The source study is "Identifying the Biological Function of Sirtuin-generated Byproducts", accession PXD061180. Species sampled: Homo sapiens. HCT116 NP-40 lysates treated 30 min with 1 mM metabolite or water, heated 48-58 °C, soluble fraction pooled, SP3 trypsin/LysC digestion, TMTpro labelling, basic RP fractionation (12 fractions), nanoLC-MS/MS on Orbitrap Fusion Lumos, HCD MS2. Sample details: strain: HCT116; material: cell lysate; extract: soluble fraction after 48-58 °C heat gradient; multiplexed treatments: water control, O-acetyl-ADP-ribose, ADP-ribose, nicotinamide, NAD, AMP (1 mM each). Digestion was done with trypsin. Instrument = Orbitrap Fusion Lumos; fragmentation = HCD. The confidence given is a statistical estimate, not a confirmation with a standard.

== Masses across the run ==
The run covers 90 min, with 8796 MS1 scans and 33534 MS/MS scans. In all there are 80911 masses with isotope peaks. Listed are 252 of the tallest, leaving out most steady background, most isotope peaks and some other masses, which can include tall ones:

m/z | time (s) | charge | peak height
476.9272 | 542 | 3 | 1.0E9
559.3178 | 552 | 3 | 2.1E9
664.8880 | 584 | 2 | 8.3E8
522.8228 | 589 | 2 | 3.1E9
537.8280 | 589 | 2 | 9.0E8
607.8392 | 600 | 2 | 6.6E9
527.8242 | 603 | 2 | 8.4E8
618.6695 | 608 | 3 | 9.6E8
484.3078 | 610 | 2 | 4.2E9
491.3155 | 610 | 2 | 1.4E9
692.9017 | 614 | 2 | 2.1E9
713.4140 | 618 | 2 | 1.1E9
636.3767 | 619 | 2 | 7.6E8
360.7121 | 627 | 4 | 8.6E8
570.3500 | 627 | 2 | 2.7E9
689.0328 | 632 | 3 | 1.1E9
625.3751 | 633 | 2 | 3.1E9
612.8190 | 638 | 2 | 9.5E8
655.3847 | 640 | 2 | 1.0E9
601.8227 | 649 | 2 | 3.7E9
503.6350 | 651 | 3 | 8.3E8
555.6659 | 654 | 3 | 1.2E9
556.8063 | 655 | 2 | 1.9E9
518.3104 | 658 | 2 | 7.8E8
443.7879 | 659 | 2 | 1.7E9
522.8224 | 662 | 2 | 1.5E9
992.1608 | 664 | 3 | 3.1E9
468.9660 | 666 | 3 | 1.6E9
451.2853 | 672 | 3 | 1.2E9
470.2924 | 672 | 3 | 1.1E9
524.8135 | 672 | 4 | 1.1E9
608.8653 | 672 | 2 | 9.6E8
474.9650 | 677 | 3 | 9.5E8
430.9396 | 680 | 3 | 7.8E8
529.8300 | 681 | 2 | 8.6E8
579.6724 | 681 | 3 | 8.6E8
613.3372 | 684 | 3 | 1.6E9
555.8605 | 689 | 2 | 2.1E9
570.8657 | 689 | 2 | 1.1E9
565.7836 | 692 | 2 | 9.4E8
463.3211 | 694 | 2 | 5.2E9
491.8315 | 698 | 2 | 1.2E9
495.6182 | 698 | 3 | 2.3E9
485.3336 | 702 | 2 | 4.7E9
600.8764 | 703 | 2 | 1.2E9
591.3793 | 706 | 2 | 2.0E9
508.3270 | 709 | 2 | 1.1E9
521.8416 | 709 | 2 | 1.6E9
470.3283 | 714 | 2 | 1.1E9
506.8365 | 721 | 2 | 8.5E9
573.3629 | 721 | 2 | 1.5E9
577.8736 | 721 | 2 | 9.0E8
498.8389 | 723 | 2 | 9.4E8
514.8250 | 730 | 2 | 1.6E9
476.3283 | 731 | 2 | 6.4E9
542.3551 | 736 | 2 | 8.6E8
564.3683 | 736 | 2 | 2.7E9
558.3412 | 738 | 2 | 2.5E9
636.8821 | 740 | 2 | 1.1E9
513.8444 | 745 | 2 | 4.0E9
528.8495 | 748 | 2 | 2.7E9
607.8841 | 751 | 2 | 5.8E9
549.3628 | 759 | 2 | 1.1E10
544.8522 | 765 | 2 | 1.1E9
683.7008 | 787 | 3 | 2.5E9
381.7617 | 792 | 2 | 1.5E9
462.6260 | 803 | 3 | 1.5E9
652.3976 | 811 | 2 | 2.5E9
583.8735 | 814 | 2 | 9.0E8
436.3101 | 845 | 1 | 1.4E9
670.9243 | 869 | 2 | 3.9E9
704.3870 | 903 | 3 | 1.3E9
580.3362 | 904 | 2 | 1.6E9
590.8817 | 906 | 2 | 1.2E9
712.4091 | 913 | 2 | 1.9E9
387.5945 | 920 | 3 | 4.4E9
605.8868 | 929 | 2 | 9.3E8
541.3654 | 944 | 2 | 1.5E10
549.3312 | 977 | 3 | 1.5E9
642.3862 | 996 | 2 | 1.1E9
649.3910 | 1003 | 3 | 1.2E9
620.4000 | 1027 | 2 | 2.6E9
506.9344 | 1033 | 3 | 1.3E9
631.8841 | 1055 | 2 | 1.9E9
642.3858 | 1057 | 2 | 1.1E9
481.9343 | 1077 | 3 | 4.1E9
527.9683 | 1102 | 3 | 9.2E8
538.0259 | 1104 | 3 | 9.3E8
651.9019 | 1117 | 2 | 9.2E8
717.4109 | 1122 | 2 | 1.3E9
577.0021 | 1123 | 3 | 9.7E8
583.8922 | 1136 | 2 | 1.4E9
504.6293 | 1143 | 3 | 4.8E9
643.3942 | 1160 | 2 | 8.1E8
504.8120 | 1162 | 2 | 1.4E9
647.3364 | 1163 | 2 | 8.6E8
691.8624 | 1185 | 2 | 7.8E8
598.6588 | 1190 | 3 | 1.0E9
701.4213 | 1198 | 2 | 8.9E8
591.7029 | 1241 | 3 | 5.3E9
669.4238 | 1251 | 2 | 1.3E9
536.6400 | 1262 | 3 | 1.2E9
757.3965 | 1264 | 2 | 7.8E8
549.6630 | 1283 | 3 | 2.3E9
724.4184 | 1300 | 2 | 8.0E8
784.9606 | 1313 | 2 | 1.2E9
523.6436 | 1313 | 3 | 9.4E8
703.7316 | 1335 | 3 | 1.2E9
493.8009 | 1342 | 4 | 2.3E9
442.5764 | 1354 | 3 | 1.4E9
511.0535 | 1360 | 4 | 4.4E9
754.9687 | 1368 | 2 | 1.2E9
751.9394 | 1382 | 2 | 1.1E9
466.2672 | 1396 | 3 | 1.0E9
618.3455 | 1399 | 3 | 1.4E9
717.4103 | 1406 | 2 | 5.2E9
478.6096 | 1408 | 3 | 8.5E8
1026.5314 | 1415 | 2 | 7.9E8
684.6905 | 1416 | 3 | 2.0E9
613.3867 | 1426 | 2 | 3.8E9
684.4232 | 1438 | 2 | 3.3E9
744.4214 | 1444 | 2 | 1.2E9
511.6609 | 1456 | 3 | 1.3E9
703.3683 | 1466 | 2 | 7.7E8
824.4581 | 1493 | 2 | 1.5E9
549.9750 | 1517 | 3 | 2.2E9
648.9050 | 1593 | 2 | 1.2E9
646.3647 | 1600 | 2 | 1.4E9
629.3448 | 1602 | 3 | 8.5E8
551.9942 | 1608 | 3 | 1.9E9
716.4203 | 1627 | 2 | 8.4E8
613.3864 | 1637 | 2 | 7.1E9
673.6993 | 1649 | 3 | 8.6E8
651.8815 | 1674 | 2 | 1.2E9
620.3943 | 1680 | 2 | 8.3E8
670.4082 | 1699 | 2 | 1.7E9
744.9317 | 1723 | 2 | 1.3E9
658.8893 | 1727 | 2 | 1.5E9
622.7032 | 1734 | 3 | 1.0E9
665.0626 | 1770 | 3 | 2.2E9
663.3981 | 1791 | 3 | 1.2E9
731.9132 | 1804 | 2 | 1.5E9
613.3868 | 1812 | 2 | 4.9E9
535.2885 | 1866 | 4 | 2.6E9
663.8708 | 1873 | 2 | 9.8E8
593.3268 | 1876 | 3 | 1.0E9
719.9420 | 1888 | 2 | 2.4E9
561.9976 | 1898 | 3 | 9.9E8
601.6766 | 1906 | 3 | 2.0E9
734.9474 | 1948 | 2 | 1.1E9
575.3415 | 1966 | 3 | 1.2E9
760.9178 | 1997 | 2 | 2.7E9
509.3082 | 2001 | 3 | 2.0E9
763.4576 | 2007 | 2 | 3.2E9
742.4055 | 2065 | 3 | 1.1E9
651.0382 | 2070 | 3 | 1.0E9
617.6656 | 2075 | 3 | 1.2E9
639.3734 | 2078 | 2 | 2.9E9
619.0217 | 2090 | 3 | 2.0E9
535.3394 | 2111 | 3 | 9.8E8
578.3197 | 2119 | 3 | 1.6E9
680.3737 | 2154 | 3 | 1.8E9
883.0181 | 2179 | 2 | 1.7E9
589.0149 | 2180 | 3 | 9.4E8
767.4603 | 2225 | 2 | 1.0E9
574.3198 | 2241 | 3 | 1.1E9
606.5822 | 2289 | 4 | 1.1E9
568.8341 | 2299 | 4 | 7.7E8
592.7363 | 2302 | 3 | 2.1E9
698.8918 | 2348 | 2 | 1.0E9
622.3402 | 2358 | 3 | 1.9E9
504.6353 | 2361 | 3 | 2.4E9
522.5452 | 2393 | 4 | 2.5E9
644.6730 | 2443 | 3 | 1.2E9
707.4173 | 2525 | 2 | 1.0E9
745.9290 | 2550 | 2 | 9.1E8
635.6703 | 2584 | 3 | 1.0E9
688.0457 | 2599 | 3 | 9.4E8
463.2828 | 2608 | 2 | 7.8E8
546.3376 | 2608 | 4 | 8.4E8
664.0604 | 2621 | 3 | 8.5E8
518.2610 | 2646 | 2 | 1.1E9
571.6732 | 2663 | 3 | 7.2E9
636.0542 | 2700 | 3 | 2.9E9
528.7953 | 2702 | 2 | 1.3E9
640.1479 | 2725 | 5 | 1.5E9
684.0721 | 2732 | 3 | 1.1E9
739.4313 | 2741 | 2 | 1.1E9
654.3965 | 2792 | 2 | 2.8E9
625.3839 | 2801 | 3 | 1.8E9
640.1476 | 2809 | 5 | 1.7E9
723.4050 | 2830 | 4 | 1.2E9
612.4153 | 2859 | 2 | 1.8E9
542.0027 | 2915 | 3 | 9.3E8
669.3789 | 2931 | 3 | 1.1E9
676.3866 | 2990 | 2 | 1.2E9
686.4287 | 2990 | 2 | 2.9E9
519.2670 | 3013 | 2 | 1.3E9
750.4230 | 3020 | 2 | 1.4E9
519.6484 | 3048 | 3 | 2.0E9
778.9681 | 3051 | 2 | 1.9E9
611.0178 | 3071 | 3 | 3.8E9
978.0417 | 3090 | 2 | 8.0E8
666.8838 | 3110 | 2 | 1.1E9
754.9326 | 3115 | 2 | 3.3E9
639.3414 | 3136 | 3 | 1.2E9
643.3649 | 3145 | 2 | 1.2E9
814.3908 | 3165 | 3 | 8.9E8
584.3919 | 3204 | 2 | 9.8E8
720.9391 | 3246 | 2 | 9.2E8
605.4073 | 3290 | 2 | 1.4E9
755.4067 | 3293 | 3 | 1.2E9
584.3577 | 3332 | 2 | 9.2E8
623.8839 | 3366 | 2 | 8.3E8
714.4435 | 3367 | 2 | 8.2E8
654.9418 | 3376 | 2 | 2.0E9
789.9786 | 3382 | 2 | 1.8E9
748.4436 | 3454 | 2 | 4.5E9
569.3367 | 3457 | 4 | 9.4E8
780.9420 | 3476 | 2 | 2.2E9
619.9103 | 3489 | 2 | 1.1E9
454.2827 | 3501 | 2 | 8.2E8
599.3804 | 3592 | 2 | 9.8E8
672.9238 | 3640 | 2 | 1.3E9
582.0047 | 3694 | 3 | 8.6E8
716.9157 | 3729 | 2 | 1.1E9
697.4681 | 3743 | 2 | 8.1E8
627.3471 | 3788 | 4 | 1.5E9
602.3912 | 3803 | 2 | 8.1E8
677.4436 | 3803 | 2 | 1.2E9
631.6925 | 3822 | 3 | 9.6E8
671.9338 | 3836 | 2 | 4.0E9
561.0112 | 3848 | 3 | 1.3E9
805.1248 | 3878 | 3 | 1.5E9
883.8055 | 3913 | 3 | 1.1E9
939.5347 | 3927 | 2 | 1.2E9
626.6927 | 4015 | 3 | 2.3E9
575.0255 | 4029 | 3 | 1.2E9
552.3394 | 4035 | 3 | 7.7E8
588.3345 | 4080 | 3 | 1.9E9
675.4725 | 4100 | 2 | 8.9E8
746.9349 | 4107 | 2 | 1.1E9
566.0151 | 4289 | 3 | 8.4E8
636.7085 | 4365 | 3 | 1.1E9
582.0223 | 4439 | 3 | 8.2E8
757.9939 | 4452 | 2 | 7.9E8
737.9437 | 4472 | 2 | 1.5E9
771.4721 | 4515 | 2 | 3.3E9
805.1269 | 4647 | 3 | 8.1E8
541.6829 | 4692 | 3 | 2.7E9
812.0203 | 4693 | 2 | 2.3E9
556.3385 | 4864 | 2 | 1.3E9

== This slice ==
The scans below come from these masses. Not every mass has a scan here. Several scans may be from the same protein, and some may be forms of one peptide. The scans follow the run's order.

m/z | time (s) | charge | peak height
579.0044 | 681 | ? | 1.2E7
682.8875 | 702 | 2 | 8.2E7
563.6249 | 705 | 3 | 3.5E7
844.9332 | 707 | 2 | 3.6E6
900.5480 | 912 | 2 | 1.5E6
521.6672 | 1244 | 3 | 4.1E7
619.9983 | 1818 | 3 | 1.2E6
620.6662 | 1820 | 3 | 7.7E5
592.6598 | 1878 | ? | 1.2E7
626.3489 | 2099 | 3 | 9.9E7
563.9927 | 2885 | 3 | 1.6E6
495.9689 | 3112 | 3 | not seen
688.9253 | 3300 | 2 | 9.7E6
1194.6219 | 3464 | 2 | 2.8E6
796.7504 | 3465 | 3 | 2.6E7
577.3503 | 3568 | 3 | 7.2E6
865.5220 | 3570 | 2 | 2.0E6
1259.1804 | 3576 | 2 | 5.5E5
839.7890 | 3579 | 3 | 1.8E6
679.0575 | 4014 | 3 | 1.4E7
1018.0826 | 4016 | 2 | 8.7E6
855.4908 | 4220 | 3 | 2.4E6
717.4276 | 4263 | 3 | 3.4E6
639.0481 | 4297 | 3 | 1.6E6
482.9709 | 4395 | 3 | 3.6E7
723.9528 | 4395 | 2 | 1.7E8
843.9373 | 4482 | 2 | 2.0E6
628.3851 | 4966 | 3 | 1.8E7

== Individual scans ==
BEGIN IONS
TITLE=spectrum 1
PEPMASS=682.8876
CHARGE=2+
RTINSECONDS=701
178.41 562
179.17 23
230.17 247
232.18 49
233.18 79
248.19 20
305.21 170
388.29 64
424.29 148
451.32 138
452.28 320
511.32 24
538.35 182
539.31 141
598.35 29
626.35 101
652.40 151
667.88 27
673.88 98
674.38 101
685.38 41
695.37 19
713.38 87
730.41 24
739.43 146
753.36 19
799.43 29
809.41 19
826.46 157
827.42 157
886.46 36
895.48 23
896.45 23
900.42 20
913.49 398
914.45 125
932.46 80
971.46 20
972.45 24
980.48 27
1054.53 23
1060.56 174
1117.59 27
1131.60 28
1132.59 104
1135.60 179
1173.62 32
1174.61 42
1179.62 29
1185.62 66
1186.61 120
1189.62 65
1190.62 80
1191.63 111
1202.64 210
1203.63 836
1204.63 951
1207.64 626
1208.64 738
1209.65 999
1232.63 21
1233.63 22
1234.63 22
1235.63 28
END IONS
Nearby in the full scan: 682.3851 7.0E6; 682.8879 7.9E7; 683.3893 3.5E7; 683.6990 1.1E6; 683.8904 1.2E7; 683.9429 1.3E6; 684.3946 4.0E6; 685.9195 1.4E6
Peak identities:
- cleaved tag, 305.21
- a1, 424.29
- y1, 451.32
- b1, 452.28
- a2, 511.32
- y2, 538.35
- b2, 539.31
- a3, 598.35
- b3, 626.35
- y3, 652.40
- p-H2O++, 673.88
- p-NH3++, 674.38
- a4, 685.38
- b4-H2O, 695.37
- b4, 713.38
- y4, 739.43
- a5, 799.43
- b5-H2O, 809.41
- y5, 826.46
- b5, 827.42
- a6, 886.46
- y6-H2O, 895.48
- b6-H2O, 896.45
- y6, 913.49
- b6, 914.45
Assignment: (+304.21)-FSSSNSK(+304.21)
Estimated probability: 99%
Source protein: 5'-nucleotidase domain-containing protein 1 (NT5DC1, Q5TFE4)

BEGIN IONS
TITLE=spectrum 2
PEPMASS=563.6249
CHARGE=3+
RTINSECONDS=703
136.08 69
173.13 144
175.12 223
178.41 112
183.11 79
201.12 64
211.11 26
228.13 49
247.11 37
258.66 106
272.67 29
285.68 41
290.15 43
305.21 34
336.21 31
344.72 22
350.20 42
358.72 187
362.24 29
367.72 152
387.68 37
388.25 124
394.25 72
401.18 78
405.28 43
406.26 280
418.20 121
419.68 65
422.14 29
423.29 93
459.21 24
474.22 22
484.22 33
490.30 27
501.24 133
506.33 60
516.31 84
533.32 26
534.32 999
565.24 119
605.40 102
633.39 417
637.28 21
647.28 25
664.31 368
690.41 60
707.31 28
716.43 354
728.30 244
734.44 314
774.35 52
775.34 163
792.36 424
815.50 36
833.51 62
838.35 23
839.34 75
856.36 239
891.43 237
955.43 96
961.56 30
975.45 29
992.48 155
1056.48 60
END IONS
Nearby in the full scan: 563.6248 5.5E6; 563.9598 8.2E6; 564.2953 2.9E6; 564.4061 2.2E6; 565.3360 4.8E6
Peak identities:
- imm. Y, 136.08
- int(VT-CO), 173.13
- y1, 175.12
- int(VT-H2O), 183.11
- int(VT), 201.12
- int(QV), 228.13
- y2, 290.15
- cleaved tag, 305.21
- y3-NH3, 401.18
- b1, 406.26
- y3, 418.20
- y6-H2O++, 419.68
- y4-CH4SO, 501.24
- a2, 506.33
- b2-H2O, 516.31
- b2, 534.32
- y4, 565.24
- a3, 605.40
- b3, 633.39
- y5-CH4SO, 664.31
- b4-H2O, 716.43
- y5, 728.30
- b4, 734.44
- y6-CH4SO, 792.36
- b5-H2O, 815.50
- b5, 833.51
- y6-H2O, 838.35
- y6-NH3, 839.34
- y6, 856.36
- y7-CH4SO, 891.43
- y7, 955.43
- b6, 961.56
- y8-CH4SO, 992.48
- y8, 1056.48
Assignment: (+304.21)-TQVTVQYM(+15.99)QDR
Estimated probability: 99%
Source protein: S-adenosylmethionine synthase isoform type-2 (MAT2A, P31153)

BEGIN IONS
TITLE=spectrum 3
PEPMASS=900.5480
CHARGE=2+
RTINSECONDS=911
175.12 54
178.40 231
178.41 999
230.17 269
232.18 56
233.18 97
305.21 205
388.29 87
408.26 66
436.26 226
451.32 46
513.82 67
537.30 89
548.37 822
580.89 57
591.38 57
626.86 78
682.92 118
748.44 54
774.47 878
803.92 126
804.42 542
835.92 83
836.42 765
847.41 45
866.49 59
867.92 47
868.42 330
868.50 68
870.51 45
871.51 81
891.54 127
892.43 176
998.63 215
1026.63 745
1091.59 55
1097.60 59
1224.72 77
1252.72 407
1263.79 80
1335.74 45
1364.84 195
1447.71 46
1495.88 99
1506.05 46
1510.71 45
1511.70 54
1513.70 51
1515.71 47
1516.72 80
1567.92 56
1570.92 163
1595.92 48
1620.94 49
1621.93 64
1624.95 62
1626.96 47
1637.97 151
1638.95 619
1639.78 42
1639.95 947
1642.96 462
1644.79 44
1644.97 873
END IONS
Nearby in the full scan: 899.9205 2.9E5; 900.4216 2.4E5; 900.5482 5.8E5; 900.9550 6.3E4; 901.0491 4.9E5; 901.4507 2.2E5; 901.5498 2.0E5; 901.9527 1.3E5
Peak identities:
- cleaved tag, 305.21
- a1, 408.26
- b1, 436.26
- y1, 451.32
- b4++, 513.82
- b2, 537.30
- y2, 548.37
- int(TGK(+304.21)), 591.38
- b6++, 626.86
- y7++, 682.92
- y4, 774.47
- p-H2O++, 891.54
- a4, 998.63
- b4, 1026.63
- a6, 1224.72
- b6, 1252.72
- y6, 1263.79
- y7, 1364.84
Assignment: (+304.21)-MTGK(+304.21)PEPK(+304.21)
Estimated probability: 95%
Source protein: 5'-nucleotidase domain-containing protein 1 (NT5DC1, Q5TFE4)

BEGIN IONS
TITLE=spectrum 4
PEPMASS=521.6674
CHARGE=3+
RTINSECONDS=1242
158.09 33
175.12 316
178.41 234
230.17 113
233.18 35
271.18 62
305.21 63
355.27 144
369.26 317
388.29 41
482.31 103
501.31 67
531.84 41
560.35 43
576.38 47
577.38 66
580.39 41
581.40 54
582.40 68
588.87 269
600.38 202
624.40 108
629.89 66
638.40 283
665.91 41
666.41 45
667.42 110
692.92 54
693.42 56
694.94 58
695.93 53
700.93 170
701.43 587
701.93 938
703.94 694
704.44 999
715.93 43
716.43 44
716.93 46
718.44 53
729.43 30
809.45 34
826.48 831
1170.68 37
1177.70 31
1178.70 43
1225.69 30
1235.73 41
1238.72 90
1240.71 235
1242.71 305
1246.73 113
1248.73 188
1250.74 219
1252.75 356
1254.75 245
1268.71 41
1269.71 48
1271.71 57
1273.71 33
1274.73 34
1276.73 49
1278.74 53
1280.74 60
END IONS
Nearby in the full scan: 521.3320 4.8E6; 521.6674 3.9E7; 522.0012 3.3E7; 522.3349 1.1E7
Peak identities:
- y1-NH3, 158.09
- y1, 175.12
- y2-NH3, 271.18
- cleaved tag, 305.21
- b1++, 369.26
- b3++, 482.31
- y5, 501.31
- b4++, 531.84
- b5++, 560.35
- b6++, 588.87
- y6, 600.38
- b7++, 638.40
- b8++, 694.94
- y7, 729.43
- y8-NH3, 809.45
- y8, 826.48
Assignment: (+304.21)-K(+304.21)PEVGGVIR
Estimated probability: 99%
Source protein: Large ribosomal subunit protein uL11m (MRPL11, Q9Y3B7)

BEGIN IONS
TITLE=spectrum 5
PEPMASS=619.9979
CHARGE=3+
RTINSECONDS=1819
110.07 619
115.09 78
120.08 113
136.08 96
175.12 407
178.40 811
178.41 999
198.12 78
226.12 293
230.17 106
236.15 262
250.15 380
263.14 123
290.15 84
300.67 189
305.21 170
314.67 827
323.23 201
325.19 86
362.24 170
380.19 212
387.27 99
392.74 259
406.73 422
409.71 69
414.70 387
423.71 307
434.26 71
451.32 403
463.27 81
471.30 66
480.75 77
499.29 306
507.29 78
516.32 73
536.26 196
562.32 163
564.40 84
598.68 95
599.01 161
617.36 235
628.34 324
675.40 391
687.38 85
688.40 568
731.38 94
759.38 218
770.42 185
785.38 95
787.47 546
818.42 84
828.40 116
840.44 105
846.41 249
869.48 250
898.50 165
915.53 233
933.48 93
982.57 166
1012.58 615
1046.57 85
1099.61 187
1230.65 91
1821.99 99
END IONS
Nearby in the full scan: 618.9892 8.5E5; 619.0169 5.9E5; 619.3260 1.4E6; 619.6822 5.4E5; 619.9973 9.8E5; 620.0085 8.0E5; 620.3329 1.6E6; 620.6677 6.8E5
Peak identities:
- imm. H, 110.07
- y1, 175.12
- int(PQ-CO), 198.12
- int(PQ), 226.12
- b2++, 250.15
- y2, 290.15
- y5-NH3++, 300.67
- cleaved tag, 305.21
- b3++, 314.67
- int(PQV), 325.19
- b1, 362.24
- b4++, 380.19
- b5-H2O++, 414.70
- b5++, 423.71
- a2, 471.30
- b2, 499.29
- y4, 516.32
- b7++, 536.26
- y5, 617.36
- b3, 628.34
- y6, 688.40
- a4, 731.38
- b4, 759.38
- y7, 787.47
- a5, 818.42
- b5-H2O, 828.40
- b5, 846.41
- y8-NH3, 898.50
- y8, 915.53
- y9, 1012.58
- y10, 1099.61
- y11, 1230.65
Assignment: (+304.21)-GHEMSPQVATLIDR
Estimated probability: 99%
Source protein: Isoform 2 of Mesothelin (MSLN, Q13421-3) (or a close relative)

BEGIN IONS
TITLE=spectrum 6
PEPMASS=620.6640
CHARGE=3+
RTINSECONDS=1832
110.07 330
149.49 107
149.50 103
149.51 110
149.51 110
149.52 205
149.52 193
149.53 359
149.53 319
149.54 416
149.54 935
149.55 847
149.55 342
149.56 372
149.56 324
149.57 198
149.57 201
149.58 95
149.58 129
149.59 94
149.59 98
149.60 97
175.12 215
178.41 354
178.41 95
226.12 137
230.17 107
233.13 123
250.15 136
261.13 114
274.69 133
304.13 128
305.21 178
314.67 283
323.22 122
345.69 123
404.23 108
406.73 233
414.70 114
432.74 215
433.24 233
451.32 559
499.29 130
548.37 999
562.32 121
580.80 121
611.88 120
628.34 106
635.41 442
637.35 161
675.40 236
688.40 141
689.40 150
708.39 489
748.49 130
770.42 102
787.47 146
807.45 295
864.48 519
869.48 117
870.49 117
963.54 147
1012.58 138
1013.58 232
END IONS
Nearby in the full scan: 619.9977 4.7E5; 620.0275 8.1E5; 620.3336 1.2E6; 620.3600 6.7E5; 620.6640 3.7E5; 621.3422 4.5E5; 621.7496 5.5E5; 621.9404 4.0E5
Peak identities:
- imm. H, 110.07
- y1, 175.12
- b2++, 250.15
- cleaved tag, 305.21
- b3++, 314.67
- b5-H2O++, 414.70
- b2, 499.29
- b3, 628.34
- y6, 688.40
- y6 isotope, 689.40
- y7, 787.47
- y9, 1012.58
- y9 isotope, 1013.58
Assignment: (+304.21)-GHEMSPQVATLIDR at M+2
Estimated probability: 25%
Source protein: Isoform 2 of Mesothelin (MSLN, Q13421-3) (or a close relative), if the peptide is right

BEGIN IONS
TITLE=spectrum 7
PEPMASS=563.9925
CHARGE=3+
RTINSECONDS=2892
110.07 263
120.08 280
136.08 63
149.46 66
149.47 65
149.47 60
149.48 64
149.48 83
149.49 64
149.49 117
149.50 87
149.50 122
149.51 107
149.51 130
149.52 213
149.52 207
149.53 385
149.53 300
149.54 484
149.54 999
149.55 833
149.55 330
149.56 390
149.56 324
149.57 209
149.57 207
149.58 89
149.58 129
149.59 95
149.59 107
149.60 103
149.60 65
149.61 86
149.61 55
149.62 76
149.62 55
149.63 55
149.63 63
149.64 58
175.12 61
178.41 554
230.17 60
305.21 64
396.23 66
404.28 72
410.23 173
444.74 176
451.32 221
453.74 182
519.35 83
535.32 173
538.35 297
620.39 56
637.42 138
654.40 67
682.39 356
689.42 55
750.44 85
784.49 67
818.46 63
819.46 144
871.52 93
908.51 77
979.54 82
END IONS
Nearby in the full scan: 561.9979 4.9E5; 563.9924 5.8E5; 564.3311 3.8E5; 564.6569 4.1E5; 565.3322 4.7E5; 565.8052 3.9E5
Peak identities:
- imm. H, 110.07
- imm. F, 120.08
- cleaved tag, 305.21
- b1, 404.28
- b4++, 410.23
- b5-H2O++, 444.74
- y1, 451.32
- b5++, 453.74
- b2, 535.32
- y2, 538.35
- y3-NH3, 620.39
- y3, 637.42
- a3, 654.40
- b3, 682.39
- y4, 784.49
- y5, 871.52
Assignment: (+304.21)-VMFHSFVSK(+304.21)
Estimated probability: 99%
Source protein: Suppressor of SWI4 1 homolog (PPAN, Q9NQ55)

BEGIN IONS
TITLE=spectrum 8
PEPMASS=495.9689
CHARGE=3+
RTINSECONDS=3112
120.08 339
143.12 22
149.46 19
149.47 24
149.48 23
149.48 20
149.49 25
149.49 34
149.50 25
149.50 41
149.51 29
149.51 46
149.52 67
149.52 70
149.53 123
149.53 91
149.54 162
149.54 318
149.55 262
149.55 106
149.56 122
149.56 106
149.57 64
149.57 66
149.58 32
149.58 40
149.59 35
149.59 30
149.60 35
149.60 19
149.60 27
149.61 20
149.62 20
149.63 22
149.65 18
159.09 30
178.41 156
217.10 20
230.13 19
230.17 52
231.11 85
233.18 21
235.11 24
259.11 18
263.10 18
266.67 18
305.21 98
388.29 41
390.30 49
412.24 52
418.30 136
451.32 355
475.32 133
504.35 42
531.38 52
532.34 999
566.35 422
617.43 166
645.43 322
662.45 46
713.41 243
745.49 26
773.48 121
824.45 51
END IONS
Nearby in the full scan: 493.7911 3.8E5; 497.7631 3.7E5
Peak identities:
- imm. F, 120.08
- int(FD-CO), 235.11
- int(FD), 263.10
- cleaved tag, 305.21
- a1, 390.30
- y4-H2O++, 412.24
- b1, 418.30
- y1, 451.32
- b2, 475.32
- a3, 504.35
- b3, 532.34
- y2, 566.35
- a4, 617.43
- b4, 645.43
- y3, 713.41
- a5, 745.49
- b5, 773.48
- y4-NH3, 824.45
Assignment: (+304.21)-LGGLQFDK(+304.21)
Estimated probability: 99%
Source protein: Conserved oligomeric Golgi complex subunit 4 (COG4, Q9H9E3)

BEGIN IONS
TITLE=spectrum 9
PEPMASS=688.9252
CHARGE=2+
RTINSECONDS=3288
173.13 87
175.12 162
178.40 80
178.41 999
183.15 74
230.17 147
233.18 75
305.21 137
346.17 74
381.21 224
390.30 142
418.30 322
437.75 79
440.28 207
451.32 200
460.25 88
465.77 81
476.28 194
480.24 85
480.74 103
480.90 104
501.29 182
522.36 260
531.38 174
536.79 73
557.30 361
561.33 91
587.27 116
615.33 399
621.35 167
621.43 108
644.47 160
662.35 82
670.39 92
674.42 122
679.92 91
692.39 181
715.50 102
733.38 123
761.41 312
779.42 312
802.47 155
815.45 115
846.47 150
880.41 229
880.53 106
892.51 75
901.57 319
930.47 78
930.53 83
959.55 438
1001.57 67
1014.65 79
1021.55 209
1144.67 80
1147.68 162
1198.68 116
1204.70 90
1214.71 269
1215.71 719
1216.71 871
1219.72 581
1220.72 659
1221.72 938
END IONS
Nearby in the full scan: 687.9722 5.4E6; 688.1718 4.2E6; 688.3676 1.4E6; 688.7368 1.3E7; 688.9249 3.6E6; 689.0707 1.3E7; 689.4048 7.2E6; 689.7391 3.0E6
Peak identities:
- y1, 175.12
- cleaved tag, 305.21
- y3-NH3, 346.17
- a1, 390.30
- b1, 418.30
- y4, 476.28
- b2, 531.38
- b3, 644.47
- y6, 662.35
- p-H2O++, 679.92
- b4, 715.50
- y7, 733.38
- y8, 846.47
- b6, 901.57
- y9, 959.55
- b7, 1014.65
Assignment: (+304.21)-ILLAGEITSR
Estimated probability: 99%
Source protein: S-adenosylmethionine synthase isoform type-2 (MAT2A, P31153)
Another precursor seems to contribute: (+304.21)-QQLQQAEEALVAK(+304.21) (3+), giving y1 451.32, y2 522.36, b2 561.33, y3 621.43, b3 674.42, b4 802.47, b5 930.53, b6 1001.57

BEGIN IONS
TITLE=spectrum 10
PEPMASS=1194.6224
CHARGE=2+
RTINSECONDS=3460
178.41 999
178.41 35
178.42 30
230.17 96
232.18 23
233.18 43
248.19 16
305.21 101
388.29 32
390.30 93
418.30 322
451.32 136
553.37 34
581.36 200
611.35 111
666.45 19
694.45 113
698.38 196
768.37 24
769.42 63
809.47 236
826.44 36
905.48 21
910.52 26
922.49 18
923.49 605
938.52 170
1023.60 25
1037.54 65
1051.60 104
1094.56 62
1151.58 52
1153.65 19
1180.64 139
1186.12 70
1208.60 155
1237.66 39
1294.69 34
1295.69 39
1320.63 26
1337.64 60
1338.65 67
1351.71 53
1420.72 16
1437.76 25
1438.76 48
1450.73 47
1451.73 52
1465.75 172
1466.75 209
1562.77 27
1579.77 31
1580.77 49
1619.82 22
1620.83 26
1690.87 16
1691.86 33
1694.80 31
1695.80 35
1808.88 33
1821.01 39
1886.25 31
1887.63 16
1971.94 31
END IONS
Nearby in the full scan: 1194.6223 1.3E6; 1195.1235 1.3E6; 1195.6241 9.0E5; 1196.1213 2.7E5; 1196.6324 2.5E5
Peak identities:
- cleaved tag, 305.21
- a1, 390.30
- b1, 418.30
- y1, 451.32
- a2, 553.37
- b2, 581.36
- y2, 611.35
- a3, 666.45
- b3, 694.45
- y3, 698.38
- y4, 769.42
- b4, 809.47
- y5, 826.44
- y6-H2O, 905.48
- a5, 910.52
- y6, 923.49
- b5, 938.52
- a6, 1023.60
- y7, 1037.54
- b6, 1051.60
- y8, 1094.56
- y9, 1151.58
- b7, 1180.64
- p-NH3++, 1186.12
- y10, 1208.60
- b8, 1237.66
- b9, 1294.69
- b9 isotope, 1295.69
- y11, 1337.64
- y11 isotope, 1338.65
- b10, 1351.71
- a11, 1437.76
- y12, 1450.73
- y12 isotope, 1451.73
- b11, 1465.75
- b11 isotope, 1466.75
- y13, 1579.77
- y13 isotope, 1580.77
- b13, 1619.82
- b13 isotope, 1620.83
- b14, 1690.87
- y14, 1694.80
- y14 isotope, 1695.80
Assignment: (+304.21)-LYLDELEGGGNPGASC(+57.02)K(+304.21)
Estimated probability: 99%
Source protein: Golgi-associated PDZ and coiled-coil motif-containing protein (GOPC, Q9HD26)

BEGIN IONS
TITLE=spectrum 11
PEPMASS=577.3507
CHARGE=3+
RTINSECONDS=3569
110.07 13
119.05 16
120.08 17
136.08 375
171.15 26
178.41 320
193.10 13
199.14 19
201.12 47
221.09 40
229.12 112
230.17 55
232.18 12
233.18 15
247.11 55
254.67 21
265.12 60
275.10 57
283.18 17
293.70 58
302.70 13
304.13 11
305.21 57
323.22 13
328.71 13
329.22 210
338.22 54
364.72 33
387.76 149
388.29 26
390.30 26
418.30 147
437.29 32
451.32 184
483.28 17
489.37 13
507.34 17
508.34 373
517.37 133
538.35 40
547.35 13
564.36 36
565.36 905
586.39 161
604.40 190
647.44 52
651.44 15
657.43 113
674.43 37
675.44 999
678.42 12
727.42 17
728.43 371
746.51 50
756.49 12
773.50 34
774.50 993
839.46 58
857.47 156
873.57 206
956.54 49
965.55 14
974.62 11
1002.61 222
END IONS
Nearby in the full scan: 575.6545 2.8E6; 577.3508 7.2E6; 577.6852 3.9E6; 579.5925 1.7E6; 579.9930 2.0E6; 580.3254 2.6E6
Peak identities:
- imm. Y, 136.08
- int(VV-CO), 171.15
- int(YG-CO), 193.10
- int(VV), 199.14
- int(VE-CO), 201.12
- int(YG), 221.09
- int(VE), 229.12
- y2++, 254.67
- y3++, 283.18
- cleaved tag, 305.21
- y4++, 364.72
- a1, 390.30
- b1, 418.30
- y1, 451.32
- a2, 489.37
- y2, 508.34
- b2, 517.37
- y3-H2O, 547.35
- y3, 565.36
- b3-H2O, 586.39
- b3, 604.40
- a4, 647.44
- b4-H2O, 657.43
- b4, 675.44
- y4, 728.43
- a5, 746.51
- b5-H2O, 756.49
- b5, 774.50
- y5-H2O, 839.46
- y5, 857.47
- b6, 873.57
- y6, 956.54
- a7, 974.62
- b7, 1002.61
Assignment: (+304.21)-LVSAVVEYGGK(+304.21)
Estimated probability: 99%
Source protein: Vacuolar protein sorting-associated protein 45 (VPS45, Q9NRW7)

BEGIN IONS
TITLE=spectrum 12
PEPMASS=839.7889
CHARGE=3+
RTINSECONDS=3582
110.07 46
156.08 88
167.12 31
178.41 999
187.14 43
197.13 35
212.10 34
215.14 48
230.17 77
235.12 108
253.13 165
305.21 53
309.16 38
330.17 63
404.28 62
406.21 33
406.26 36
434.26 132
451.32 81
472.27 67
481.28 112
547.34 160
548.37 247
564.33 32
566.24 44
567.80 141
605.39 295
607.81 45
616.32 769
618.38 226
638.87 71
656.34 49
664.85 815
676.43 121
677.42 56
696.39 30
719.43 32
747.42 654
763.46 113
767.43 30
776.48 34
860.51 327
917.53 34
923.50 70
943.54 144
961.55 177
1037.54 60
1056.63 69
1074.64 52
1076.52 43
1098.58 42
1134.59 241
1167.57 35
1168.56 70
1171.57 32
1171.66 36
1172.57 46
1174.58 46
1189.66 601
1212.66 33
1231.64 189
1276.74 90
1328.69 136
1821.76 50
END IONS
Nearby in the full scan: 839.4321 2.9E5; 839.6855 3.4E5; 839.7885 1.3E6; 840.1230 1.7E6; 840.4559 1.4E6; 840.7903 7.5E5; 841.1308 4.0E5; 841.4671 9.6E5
Peak identities:
- int(IT-CO), 187.14
- int(IT-H2O), 197.13
- int(PN), 212.10
- int(IT), 215.14
- cleaved tag, 305.21
- int(PPN), 309.16
- int(TLD), 330.17
- int(PPPN), 406.21
- a1, 406.26
- b1, 434.26
- y1, 451.32
- b2, 547.34
- y2, 548.37
- int(PPPNC(+57.02)), 566.24
- y8++, 567.80
- y3, 605.39
- y9-NH3++, 607.81
- y9++, 616.32
- b3, 618.38
- y10-NH3++, 656.34
- y10++, 664.85
- y4, 676.43
- a4, 719.43
- b4, 747.42
- y5, 763.46
- b5, 860.51
- y6, 923.50
- b6-H2O, 943.54
- b6, 961.55
- y7, 1037.54
- b7-H2O, 1056.63
- b7, 1074.64
- y8, 1134.59
- b8-H2O, 1171.66
- b8, 1189.66
- y9, 1231.64
- y10, 1328.69
Assignment: (+304.21)-ELAEITLDPPPNC(+57.02)SAGPK(+304.21)
Estimated probability: 99%
Source protein: Ubiquitin-conjugating enzyme E2 E2 (UBE2E2, Q96LR5) (or a close relative)

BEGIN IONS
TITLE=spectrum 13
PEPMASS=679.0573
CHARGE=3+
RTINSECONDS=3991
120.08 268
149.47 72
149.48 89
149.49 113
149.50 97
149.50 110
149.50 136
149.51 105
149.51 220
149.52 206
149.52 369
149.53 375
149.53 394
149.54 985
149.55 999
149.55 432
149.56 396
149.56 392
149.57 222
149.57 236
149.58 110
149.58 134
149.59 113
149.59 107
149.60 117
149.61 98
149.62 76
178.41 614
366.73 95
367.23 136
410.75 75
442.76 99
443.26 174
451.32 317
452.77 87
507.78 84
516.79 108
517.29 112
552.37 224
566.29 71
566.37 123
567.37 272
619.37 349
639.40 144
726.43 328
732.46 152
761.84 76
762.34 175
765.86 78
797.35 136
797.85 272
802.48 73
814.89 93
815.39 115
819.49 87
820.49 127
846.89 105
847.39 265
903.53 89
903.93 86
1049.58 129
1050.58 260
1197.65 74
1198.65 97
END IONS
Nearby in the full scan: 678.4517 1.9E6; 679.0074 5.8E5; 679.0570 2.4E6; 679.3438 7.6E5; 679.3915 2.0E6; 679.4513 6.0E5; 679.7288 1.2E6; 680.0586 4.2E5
Peak identities:
- imm. F, 120.08
- y1, 451.32
- y2, 552.37
- b3, 619.37
- y3, 639.40
- y4, 726.43
- b4, 732.46
- b5, 819.49
- b7, 1049.58
- y8-H2O, 1198.65
Assignment: (+304.21)-SLNLSTEFISSTK(+304.21)
Estimated probability: 99%
Source protein: Serpin B5 (SERPINB5, P36952)

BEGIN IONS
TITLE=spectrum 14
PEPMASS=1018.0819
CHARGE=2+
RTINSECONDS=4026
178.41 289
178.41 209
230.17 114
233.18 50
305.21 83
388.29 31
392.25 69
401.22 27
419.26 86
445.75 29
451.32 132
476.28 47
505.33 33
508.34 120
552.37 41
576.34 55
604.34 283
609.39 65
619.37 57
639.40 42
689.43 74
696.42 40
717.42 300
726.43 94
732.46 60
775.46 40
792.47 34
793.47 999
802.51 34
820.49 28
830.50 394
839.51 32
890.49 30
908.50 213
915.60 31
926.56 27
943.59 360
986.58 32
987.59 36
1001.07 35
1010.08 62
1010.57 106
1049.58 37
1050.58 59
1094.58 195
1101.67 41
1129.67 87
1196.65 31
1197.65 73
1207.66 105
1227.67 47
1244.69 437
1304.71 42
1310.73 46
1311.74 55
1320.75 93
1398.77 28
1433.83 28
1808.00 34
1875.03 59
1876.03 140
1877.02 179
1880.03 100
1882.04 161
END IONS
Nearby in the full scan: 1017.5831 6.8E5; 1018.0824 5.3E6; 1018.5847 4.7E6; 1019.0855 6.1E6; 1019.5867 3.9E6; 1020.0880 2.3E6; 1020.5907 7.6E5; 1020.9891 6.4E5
Same neutral mass as scan 13, in a different charge state. The peaks in common include that scan's b3, b4, b7, y1, y2, y3 and y4.
Peak identities:
- cleaved tag, 305.21
- b1, 392.25
- y1, 451.32
- b2, 505.33
- y2, 552.37
- b3, 619.37
- y3, 639.40
- y4, 726.43
- b4, 732.46
- y5, 839.51
- y6, 986.58
- y6 isotope, 987.59
- b7, 1049.58
- b8, 1196.65
Assignment: (+304.21)-SLNLSTEFISSTK(+304.21)
Estimated probability: 90%
Source protein: Serpin B5 (SERPINB5, P36952)

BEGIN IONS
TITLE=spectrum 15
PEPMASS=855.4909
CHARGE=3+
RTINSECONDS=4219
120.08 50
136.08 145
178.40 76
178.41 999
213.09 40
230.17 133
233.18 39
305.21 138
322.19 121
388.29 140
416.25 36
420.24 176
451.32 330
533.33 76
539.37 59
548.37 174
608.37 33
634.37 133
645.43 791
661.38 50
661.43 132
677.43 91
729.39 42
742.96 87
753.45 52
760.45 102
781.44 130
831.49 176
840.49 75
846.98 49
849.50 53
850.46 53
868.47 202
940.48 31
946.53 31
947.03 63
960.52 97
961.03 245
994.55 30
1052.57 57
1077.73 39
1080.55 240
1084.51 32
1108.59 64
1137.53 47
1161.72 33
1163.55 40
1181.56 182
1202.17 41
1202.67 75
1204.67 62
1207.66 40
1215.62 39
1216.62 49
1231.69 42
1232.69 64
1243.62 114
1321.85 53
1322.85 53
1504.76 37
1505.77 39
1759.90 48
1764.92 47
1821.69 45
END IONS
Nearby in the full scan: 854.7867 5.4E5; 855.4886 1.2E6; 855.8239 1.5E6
Peak identities:
- imm. F, 120.08
- imm. Y, 136.08
- int(PD), 213.09
- cleaved tag, 305.21
- b1, 420.24
- y1, 451.32
- b2, 533.33
- y4++, 539.37
- y2, 548.37
- b3, 634.37
- y3, 645.43
- y6++, 661.43
- int(PFK(+304.21)), 677.43
- y7++, 742.96
- a4, 753.45
- b4, 781.44
- y9-NH3++, 840.49
- b5-H2O, 850.46
- b5, 868.47
- b11++, 960.52
- int(PDYPFK(+304.21)), 1052.57
- y4, 1077.73
- b7, 1080.55
- a8, 1215.62
- a8 isotope, 1216.62
- b8, 1243.62
- y6, 1321.85
- y6 isotope, 1322.85
Assignment: (+304.21)-DITFSPDYPFK(+304.21)PPK(+304.21)
Estimated probability: 99%
Source protein: Ubiquitin-conjugating enzyme E2 E2 (UBE2E2, Q96LR5)

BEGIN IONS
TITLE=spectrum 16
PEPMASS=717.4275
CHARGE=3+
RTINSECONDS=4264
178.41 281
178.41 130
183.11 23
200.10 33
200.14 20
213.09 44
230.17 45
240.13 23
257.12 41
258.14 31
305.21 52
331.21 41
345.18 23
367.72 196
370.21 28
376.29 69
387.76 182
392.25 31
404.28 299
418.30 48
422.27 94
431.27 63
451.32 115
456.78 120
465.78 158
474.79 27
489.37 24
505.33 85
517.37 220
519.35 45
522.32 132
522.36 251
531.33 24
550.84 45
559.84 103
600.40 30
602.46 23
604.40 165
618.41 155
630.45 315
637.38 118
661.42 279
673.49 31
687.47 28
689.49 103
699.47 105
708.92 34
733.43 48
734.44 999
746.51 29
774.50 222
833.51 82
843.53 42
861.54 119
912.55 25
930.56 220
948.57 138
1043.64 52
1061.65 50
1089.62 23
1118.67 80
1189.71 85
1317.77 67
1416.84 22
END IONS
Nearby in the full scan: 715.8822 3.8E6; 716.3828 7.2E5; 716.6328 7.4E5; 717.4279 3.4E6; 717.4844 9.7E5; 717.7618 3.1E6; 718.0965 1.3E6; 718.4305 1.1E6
Peak identities:
- int(AQ), 200.10
- int(PD), 213.09
- int(GLS-H2O), 240.13
- int(GAQ), 257.12
- int(GLS), 258.14
- cleaved tag, 305.21
- int(GLSS), 345.18
- y4++, 367.72
- int(LGAQ), 370.21
- b1, 392.25
- y1, 451.32
- b2, 505.33
- y2, 522.36
- b3, 604.40
- y3, 637.38
- b4, 661.42
- y4, 734.44
- a5, 746.51
- b5, 774.50
- y5, 833.51
- b6-H2O, 843.53
- b6, 861.54
- b7-H2O, 930.56
- b7, 948.57
- b8-H2O, 1043.64
- b8, 1061.65
- y8, 1089.62
- b9, 1118.67
- b10, 1189.71
- b11, 1317.77
- b12, 1416.84
Assignment: (+304.21)-SIVGLSSLGAQVPDAK(+304.21)
Estimated probability: 99%
Source protein: Dolichyl-diphosphooligosaccharide--protein glycosyltransferase subunit 2 (RPN2, P04844)

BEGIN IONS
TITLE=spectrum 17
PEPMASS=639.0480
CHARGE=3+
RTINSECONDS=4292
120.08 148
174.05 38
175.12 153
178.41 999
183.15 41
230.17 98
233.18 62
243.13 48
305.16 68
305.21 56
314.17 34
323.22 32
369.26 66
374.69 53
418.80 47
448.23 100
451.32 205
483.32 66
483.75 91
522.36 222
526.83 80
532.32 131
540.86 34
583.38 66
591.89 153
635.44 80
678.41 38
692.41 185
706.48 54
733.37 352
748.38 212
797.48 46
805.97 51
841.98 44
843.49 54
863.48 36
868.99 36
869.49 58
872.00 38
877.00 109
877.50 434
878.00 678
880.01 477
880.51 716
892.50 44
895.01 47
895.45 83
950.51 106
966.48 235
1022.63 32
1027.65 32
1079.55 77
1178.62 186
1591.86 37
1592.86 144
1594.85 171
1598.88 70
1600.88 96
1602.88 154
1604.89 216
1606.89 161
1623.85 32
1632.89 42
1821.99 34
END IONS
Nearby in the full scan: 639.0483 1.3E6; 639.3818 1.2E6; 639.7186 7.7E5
Peak identities:
- imm. F, 120.08
- y1, 175.12
- y2-NH3, 305.16
- cleaved tag, 305.21
- b1++, 369.26
- b2++, 418.80
- b3++, 483.32
- b4++, 526.83
- y4, 532.32
- b5++, 583.38
- b6++, 692.41
- y5-NH3, 733.37
- b8++, 797.48
- y6, 863.48
- y7, 950.51
- y8, 1079.55
- y9, 1178.62
Assignment: (+304.21)-K(+304.21)VESLW(+31.99)PIFR
Estimated probability: 90%
Source protein: Protein BUD31 homolog (BUD31, P41223)

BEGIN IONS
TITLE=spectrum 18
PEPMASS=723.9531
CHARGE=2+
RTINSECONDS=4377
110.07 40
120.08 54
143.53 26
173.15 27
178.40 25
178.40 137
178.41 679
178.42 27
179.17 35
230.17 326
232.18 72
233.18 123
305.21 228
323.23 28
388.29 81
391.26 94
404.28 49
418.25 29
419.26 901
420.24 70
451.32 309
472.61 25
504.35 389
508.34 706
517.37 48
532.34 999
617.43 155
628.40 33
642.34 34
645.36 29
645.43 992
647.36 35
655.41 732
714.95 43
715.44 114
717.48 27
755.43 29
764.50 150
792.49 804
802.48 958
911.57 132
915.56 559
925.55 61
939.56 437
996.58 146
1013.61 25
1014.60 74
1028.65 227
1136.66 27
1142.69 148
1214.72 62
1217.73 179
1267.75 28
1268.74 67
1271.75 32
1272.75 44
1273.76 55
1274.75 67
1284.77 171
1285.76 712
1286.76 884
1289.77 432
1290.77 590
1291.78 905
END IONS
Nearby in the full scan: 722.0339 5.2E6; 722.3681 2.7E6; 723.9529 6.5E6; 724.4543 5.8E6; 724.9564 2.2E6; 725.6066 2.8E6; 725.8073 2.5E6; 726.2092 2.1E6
Peak identities:
- imm. F, 120.08
- cleaved tag, 305.21
- a1, 391.26
- b1, 419.26
- y1, 451.32
- a2, 504.35
- y2, 508.34
- b2, 532.34
- a3, 617.43
- b3-NH3, 628.40
- b3, 645.43
- y3, 655.41
- p-H2O++, 714.95
- p-NH3++, 715.44
- a4, 764.50
- b4, 792.49
- y4, 802.48
- a5, 911.57
- y5, 915.56
- b5, 939.56
- b6, 996.58
- y6, 1028.65
Assignment: (+304.21)-NIIFFGK(+304.21)
Estimated probability: 99%
Source protein: Serpin B5 (SERPINB5, P36952)

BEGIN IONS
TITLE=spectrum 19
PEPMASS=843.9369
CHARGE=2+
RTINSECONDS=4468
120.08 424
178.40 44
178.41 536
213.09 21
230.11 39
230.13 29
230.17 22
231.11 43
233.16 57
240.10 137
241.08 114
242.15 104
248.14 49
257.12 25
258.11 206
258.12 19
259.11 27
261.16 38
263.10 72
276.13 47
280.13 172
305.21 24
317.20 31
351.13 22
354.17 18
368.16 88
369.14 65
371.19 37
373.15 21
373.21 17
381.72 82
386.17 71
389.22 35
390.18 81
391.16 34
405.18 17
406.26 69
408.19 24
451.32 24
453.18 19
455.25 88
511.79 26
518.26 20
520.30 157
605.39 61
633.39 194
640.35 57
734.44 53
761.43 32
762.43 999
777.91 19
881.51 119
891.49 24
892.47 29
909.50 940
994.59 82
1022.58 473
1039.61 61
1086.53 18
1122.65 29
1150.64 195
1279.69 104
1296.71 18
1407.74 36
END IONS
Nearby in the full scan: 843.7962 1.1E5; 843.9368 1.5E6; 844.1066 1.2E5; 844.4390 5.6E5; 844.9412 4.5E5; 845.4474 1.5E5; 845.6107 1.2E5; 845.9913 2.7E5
Peak identities:
- imm. F, 120.08
- int(QE-CO), 230.11
- int(FL-CO), 233.16
- int(QE-H2O), 240.10
- int(LQ), 242.15
- int(QF-CO), 248.14
- int(QE), 258.11
- int(FL), 261.16
- y2-NH3, 263.10
- int(QF), 276.13
- y2, 280.13
- cleaved tag, 305.21
- int(QEQ-H2O), 368.16
- int(LQE), 371.19
- int(QEQ), 386.17
- int(FLQ), 389.22
- y3-H2O, 390.18
- y3-NH3, 391.16
- int(EQF), 405.18
- b1, 406.26
- y3, 408.19
- int(EFLQ), 518.26
- b2, 520.30
- a3, 605.39
- b3, 633.39
- a4, 734.44
- b4, 762.43
- a5, 881.51
- b5-H2O, 891.49
- b5-NH3, 892.47
- b5, 909.50
- a6, 994.59
- b6, 1022.58
- a7, 1122.65
- b7, 1150.64
- b8, 1279.69
- b9, 1407.74
Assignment: (+304.21)-TNLEFLQEQFN
Estimated probability: 99%
Source protein: Large proline-rich protein BAG6 (BAG6, P46379)

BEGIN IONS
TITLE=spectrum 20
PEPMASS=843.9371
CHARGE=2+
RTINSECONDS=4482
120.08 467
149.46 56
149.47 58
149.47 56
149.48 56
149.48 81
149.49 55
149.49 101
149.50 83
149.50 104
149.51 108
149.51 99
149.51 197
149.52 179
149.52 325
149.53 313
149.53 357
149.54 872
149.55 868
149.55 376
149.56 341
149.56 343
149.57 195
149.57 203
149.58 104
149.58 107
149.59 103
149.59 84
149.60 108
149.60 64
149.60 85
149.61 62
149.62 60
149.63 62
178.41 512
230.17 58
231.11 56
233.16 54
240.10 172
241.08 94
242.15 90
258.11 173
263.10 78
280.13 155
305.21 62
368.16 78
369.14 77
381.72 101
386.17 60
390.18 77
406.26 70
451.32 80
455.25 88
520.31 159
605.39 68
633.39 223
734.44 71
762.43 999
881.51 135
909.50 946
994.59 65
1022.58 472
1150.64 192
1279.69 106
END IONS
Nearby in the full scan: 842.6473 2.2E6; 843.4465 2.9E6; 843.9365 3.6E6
Same precursor as scan 19 and at about the same time. Shared peaks include scan 19's b2, b3, b4, b5, b6, b7, b8 and y2.
Peak identities:
- imm. F, 120.08
- y2-NH3, 263.10
- y2, 280.13
- cleaved tag, 305.21
- int(QEQ-H2O), 368.16
- int(QEQ), 386.17
- y3-H2O, 390.18
- b1, 406.26
- b2, 520.31
- a3, 605.39
- b3, 633.39
- a4, 734.44
- b4, 762.43
- a5, 881.51
- b5, 909.50
- a6, 994.59
- b6, 1022.58
- b7, 1150.64
- b8, 1279.69
Assignment: (+304.21)-TNLEFLQEQFN
Estimated probability: 99%
Source protein: Large proline-rich protein BAG6 (BAG6, P46379)

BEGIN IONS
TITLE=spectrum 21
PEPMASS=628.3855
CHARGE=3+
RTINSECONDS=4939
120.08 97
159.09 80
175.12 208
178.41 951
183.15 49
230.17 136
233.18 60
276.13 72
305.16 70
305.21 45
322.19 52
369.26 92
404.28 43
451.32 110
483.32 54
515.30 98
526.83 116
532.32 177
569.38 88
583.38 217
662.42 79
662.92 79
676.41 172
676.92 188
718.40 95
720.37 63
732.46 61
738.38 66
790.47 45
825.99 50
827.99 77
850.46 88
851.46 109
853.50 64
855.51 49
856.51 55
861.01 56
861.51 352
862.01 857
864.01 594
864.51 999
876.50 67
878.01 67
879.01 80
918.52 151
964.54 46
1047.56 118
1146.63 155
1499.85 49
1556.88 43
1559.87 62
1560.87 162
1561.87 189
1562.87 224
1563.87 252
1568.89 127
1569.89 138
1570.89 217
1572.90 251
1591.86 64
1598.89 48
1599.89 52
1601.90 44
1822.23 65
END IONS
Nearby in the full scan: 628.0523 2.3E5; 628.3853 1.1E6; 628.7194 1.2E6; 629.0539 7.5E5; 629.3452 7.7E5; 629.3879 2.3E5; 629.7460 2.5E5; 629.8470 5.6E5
Compared with scan 17, this peptide measures about 31.99 Da lighter. The peaks in common include scan 17's b1++, b3++, b4++, b5++, y1 and y4. Moved by the same mass, divided by the ion's charge: that scan's b6++ to 676.41, y7 to 918.52, y8 to 1047.56, y9 to 1146.63.
Peak identities:
- imm. F, 120.08
- imm. W, 159.09
- y1, 175.12
- y2-NH3, 305.16
- cleaved tag, 305.21
- y2, 322.19
- b1++, 369.26
- b3++, 483.32
- y4-NH3, 515.30
- b4++, 526.83
- y4, 532.32
- b5++, 583.38
- b6++, 676.41
- b6++ isotope, 676.92
- y5, 718.40
- y7, 918.52
- y8, 1047.56
- y9, 1146.63
Assignment: (+304.21)-K(+304.21)VESLWPIFR
Estimated probability: 99%
Source protein: Protein BUD31 homolog (BUD31, P41223)

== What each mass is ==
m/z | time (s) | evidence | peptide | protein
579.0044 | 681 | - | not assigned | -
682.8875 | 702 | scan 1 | (+304.21)-FSSSNSK(+304.21) | NT5DC1
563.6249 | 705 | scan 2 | (+304.21)-TQVTVQYM(+15.99)QDR | MAT2A
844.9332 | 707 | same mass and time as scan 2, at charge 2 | (+304.21)-TQVTVQYM(+15.99)QDR | MAT2A
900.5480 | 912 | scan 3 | (+304.21)-MTGK(+304.21)PEPK(+304.21) | NT5DC1
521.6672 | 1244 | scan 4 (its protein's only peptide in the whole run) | (+304.21)-K(+304.21)PEVGGVIR | MRPL11 (rests on one peptide)
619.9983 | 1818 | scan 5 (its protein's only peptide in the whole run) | (+304.21)-GHEMSPQVATLIDR | MSLN (or a close relative) (rests on one peptide)
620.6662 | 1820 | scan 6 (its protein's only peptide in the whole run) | (+304.21)-GHEMSPQVATLIDR at M+2 (only a guess) | MSLN (or a close relative), if the peptide is right (rests on one peptide)
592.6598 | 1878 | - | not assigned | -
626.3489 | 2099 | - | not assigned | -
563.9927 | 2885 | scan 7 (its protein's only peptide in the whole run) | (+304.21)-VMFHSFVSK(+304.21) | PPAN (rests on one peptide)
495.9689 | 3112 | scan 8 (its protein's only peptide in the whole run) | (+304.21)-LGGLQFDK(+304.21) | COG4 (rests on one peptide)
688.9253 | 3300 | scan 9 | (+304.21)-ILLAGEITSR | MAT2A
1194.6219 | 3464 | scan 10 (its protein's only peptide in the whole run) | (+304.21)-LYLDELEGGGNPGASC(+57.02)K(+304.21) | GOPC (rests on one peptide)
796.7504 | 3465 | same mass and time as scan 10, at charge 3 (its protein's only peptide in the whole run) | (+304.21)-LYLDELEGGGNPGASC(+57.02)K(+304.21) | GOPC (rests on one peptide)
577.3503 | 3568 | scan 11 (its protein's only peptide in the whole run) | (+304.21)-LVSAVVEYGGK(+304.21) | VPS45 (rests on one peptide)
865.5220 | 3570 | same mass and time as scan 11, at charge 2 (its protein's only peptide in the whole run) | (+304.21)-LVSAVVEYGGK(+304.21) | VPS45 (rests on one peptide)
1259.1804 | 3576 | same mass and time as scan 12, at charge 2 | (+304.21)-ELAEITLDPPPNC(+57.02)SAGPK(+304.21) | UBE2E2 (or a close relative)
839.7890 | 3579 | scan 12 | (+304.21)-ELAEITLDPPPNC(+57.02)SAGPK(+304.21) | UBE2E2 (or a close relative)
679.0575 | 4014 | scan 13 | (+304.21)-SLNLSTEFISSTK(+304.21) | SERPINB5
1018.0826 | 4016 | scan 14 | (+304.21)-SLNLSTEFISSTK(+304.21) | SERPINB5
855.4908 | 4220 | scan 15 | (+304.21)-DITFSPDYPFK(+304.21)PPK(+304.21) | UBE2E2
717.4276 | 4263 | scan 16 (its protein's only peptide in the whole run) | (+304.21)-SIVGLSSLGAQVPDAK(+304.21) | RPN2 (rests on one peptide)
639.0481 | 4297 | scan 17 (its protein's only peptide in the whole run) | (+304.21)-K(+304.21)VESLW(+31.99)PIFR | BUD31 (rests on one peptide)
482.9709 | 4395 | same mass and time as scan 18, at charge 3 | (+304.21)-NIIFFGK(+304.21) | SERPINB5
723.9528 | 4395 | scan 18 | (+304.21)-NIIFFGK(+304.21) | SERPINB5
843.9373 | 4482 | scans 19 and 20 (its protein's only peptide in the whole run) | (+304.21)-TNLEFLQEQFN | BAG6 (rests on one peptide)
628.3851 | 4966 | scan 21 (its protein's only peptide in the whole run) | (+304.21)-K(+304.21)VESLWPIFR | BUD31 (rests on one peptide)

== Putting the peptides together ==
- Scans 1 and 3: 2 peptides of 5'-nucleotidase domain-containing protein 1 (NT5DC1, Q5TFE4). These scans cover residues 300-307 and 428-434 of its 455 residues.
- Scans 2 and 9: 2 peptides of S-adenosylmethionine synthase isoform type-2 (MAT2A, P31153). These scans cover residues 65-74 and 182-192 of its 395 residues.
- Scans 12 and 15: 2 peptides of Ubiquitin-conjugating enzyme E2 E2 (UBE2E2, Q96LR5). These scans cover residues 63-80 and 107-120 of its 201 residues. 1 of the peptides could also come from a close relative.
- Scans 13, 14 and 18: 2 peptides of Serpin B5 (SERPINB5, P36952). These scans cover residues 97-109 and 365-371 of its 375 residues.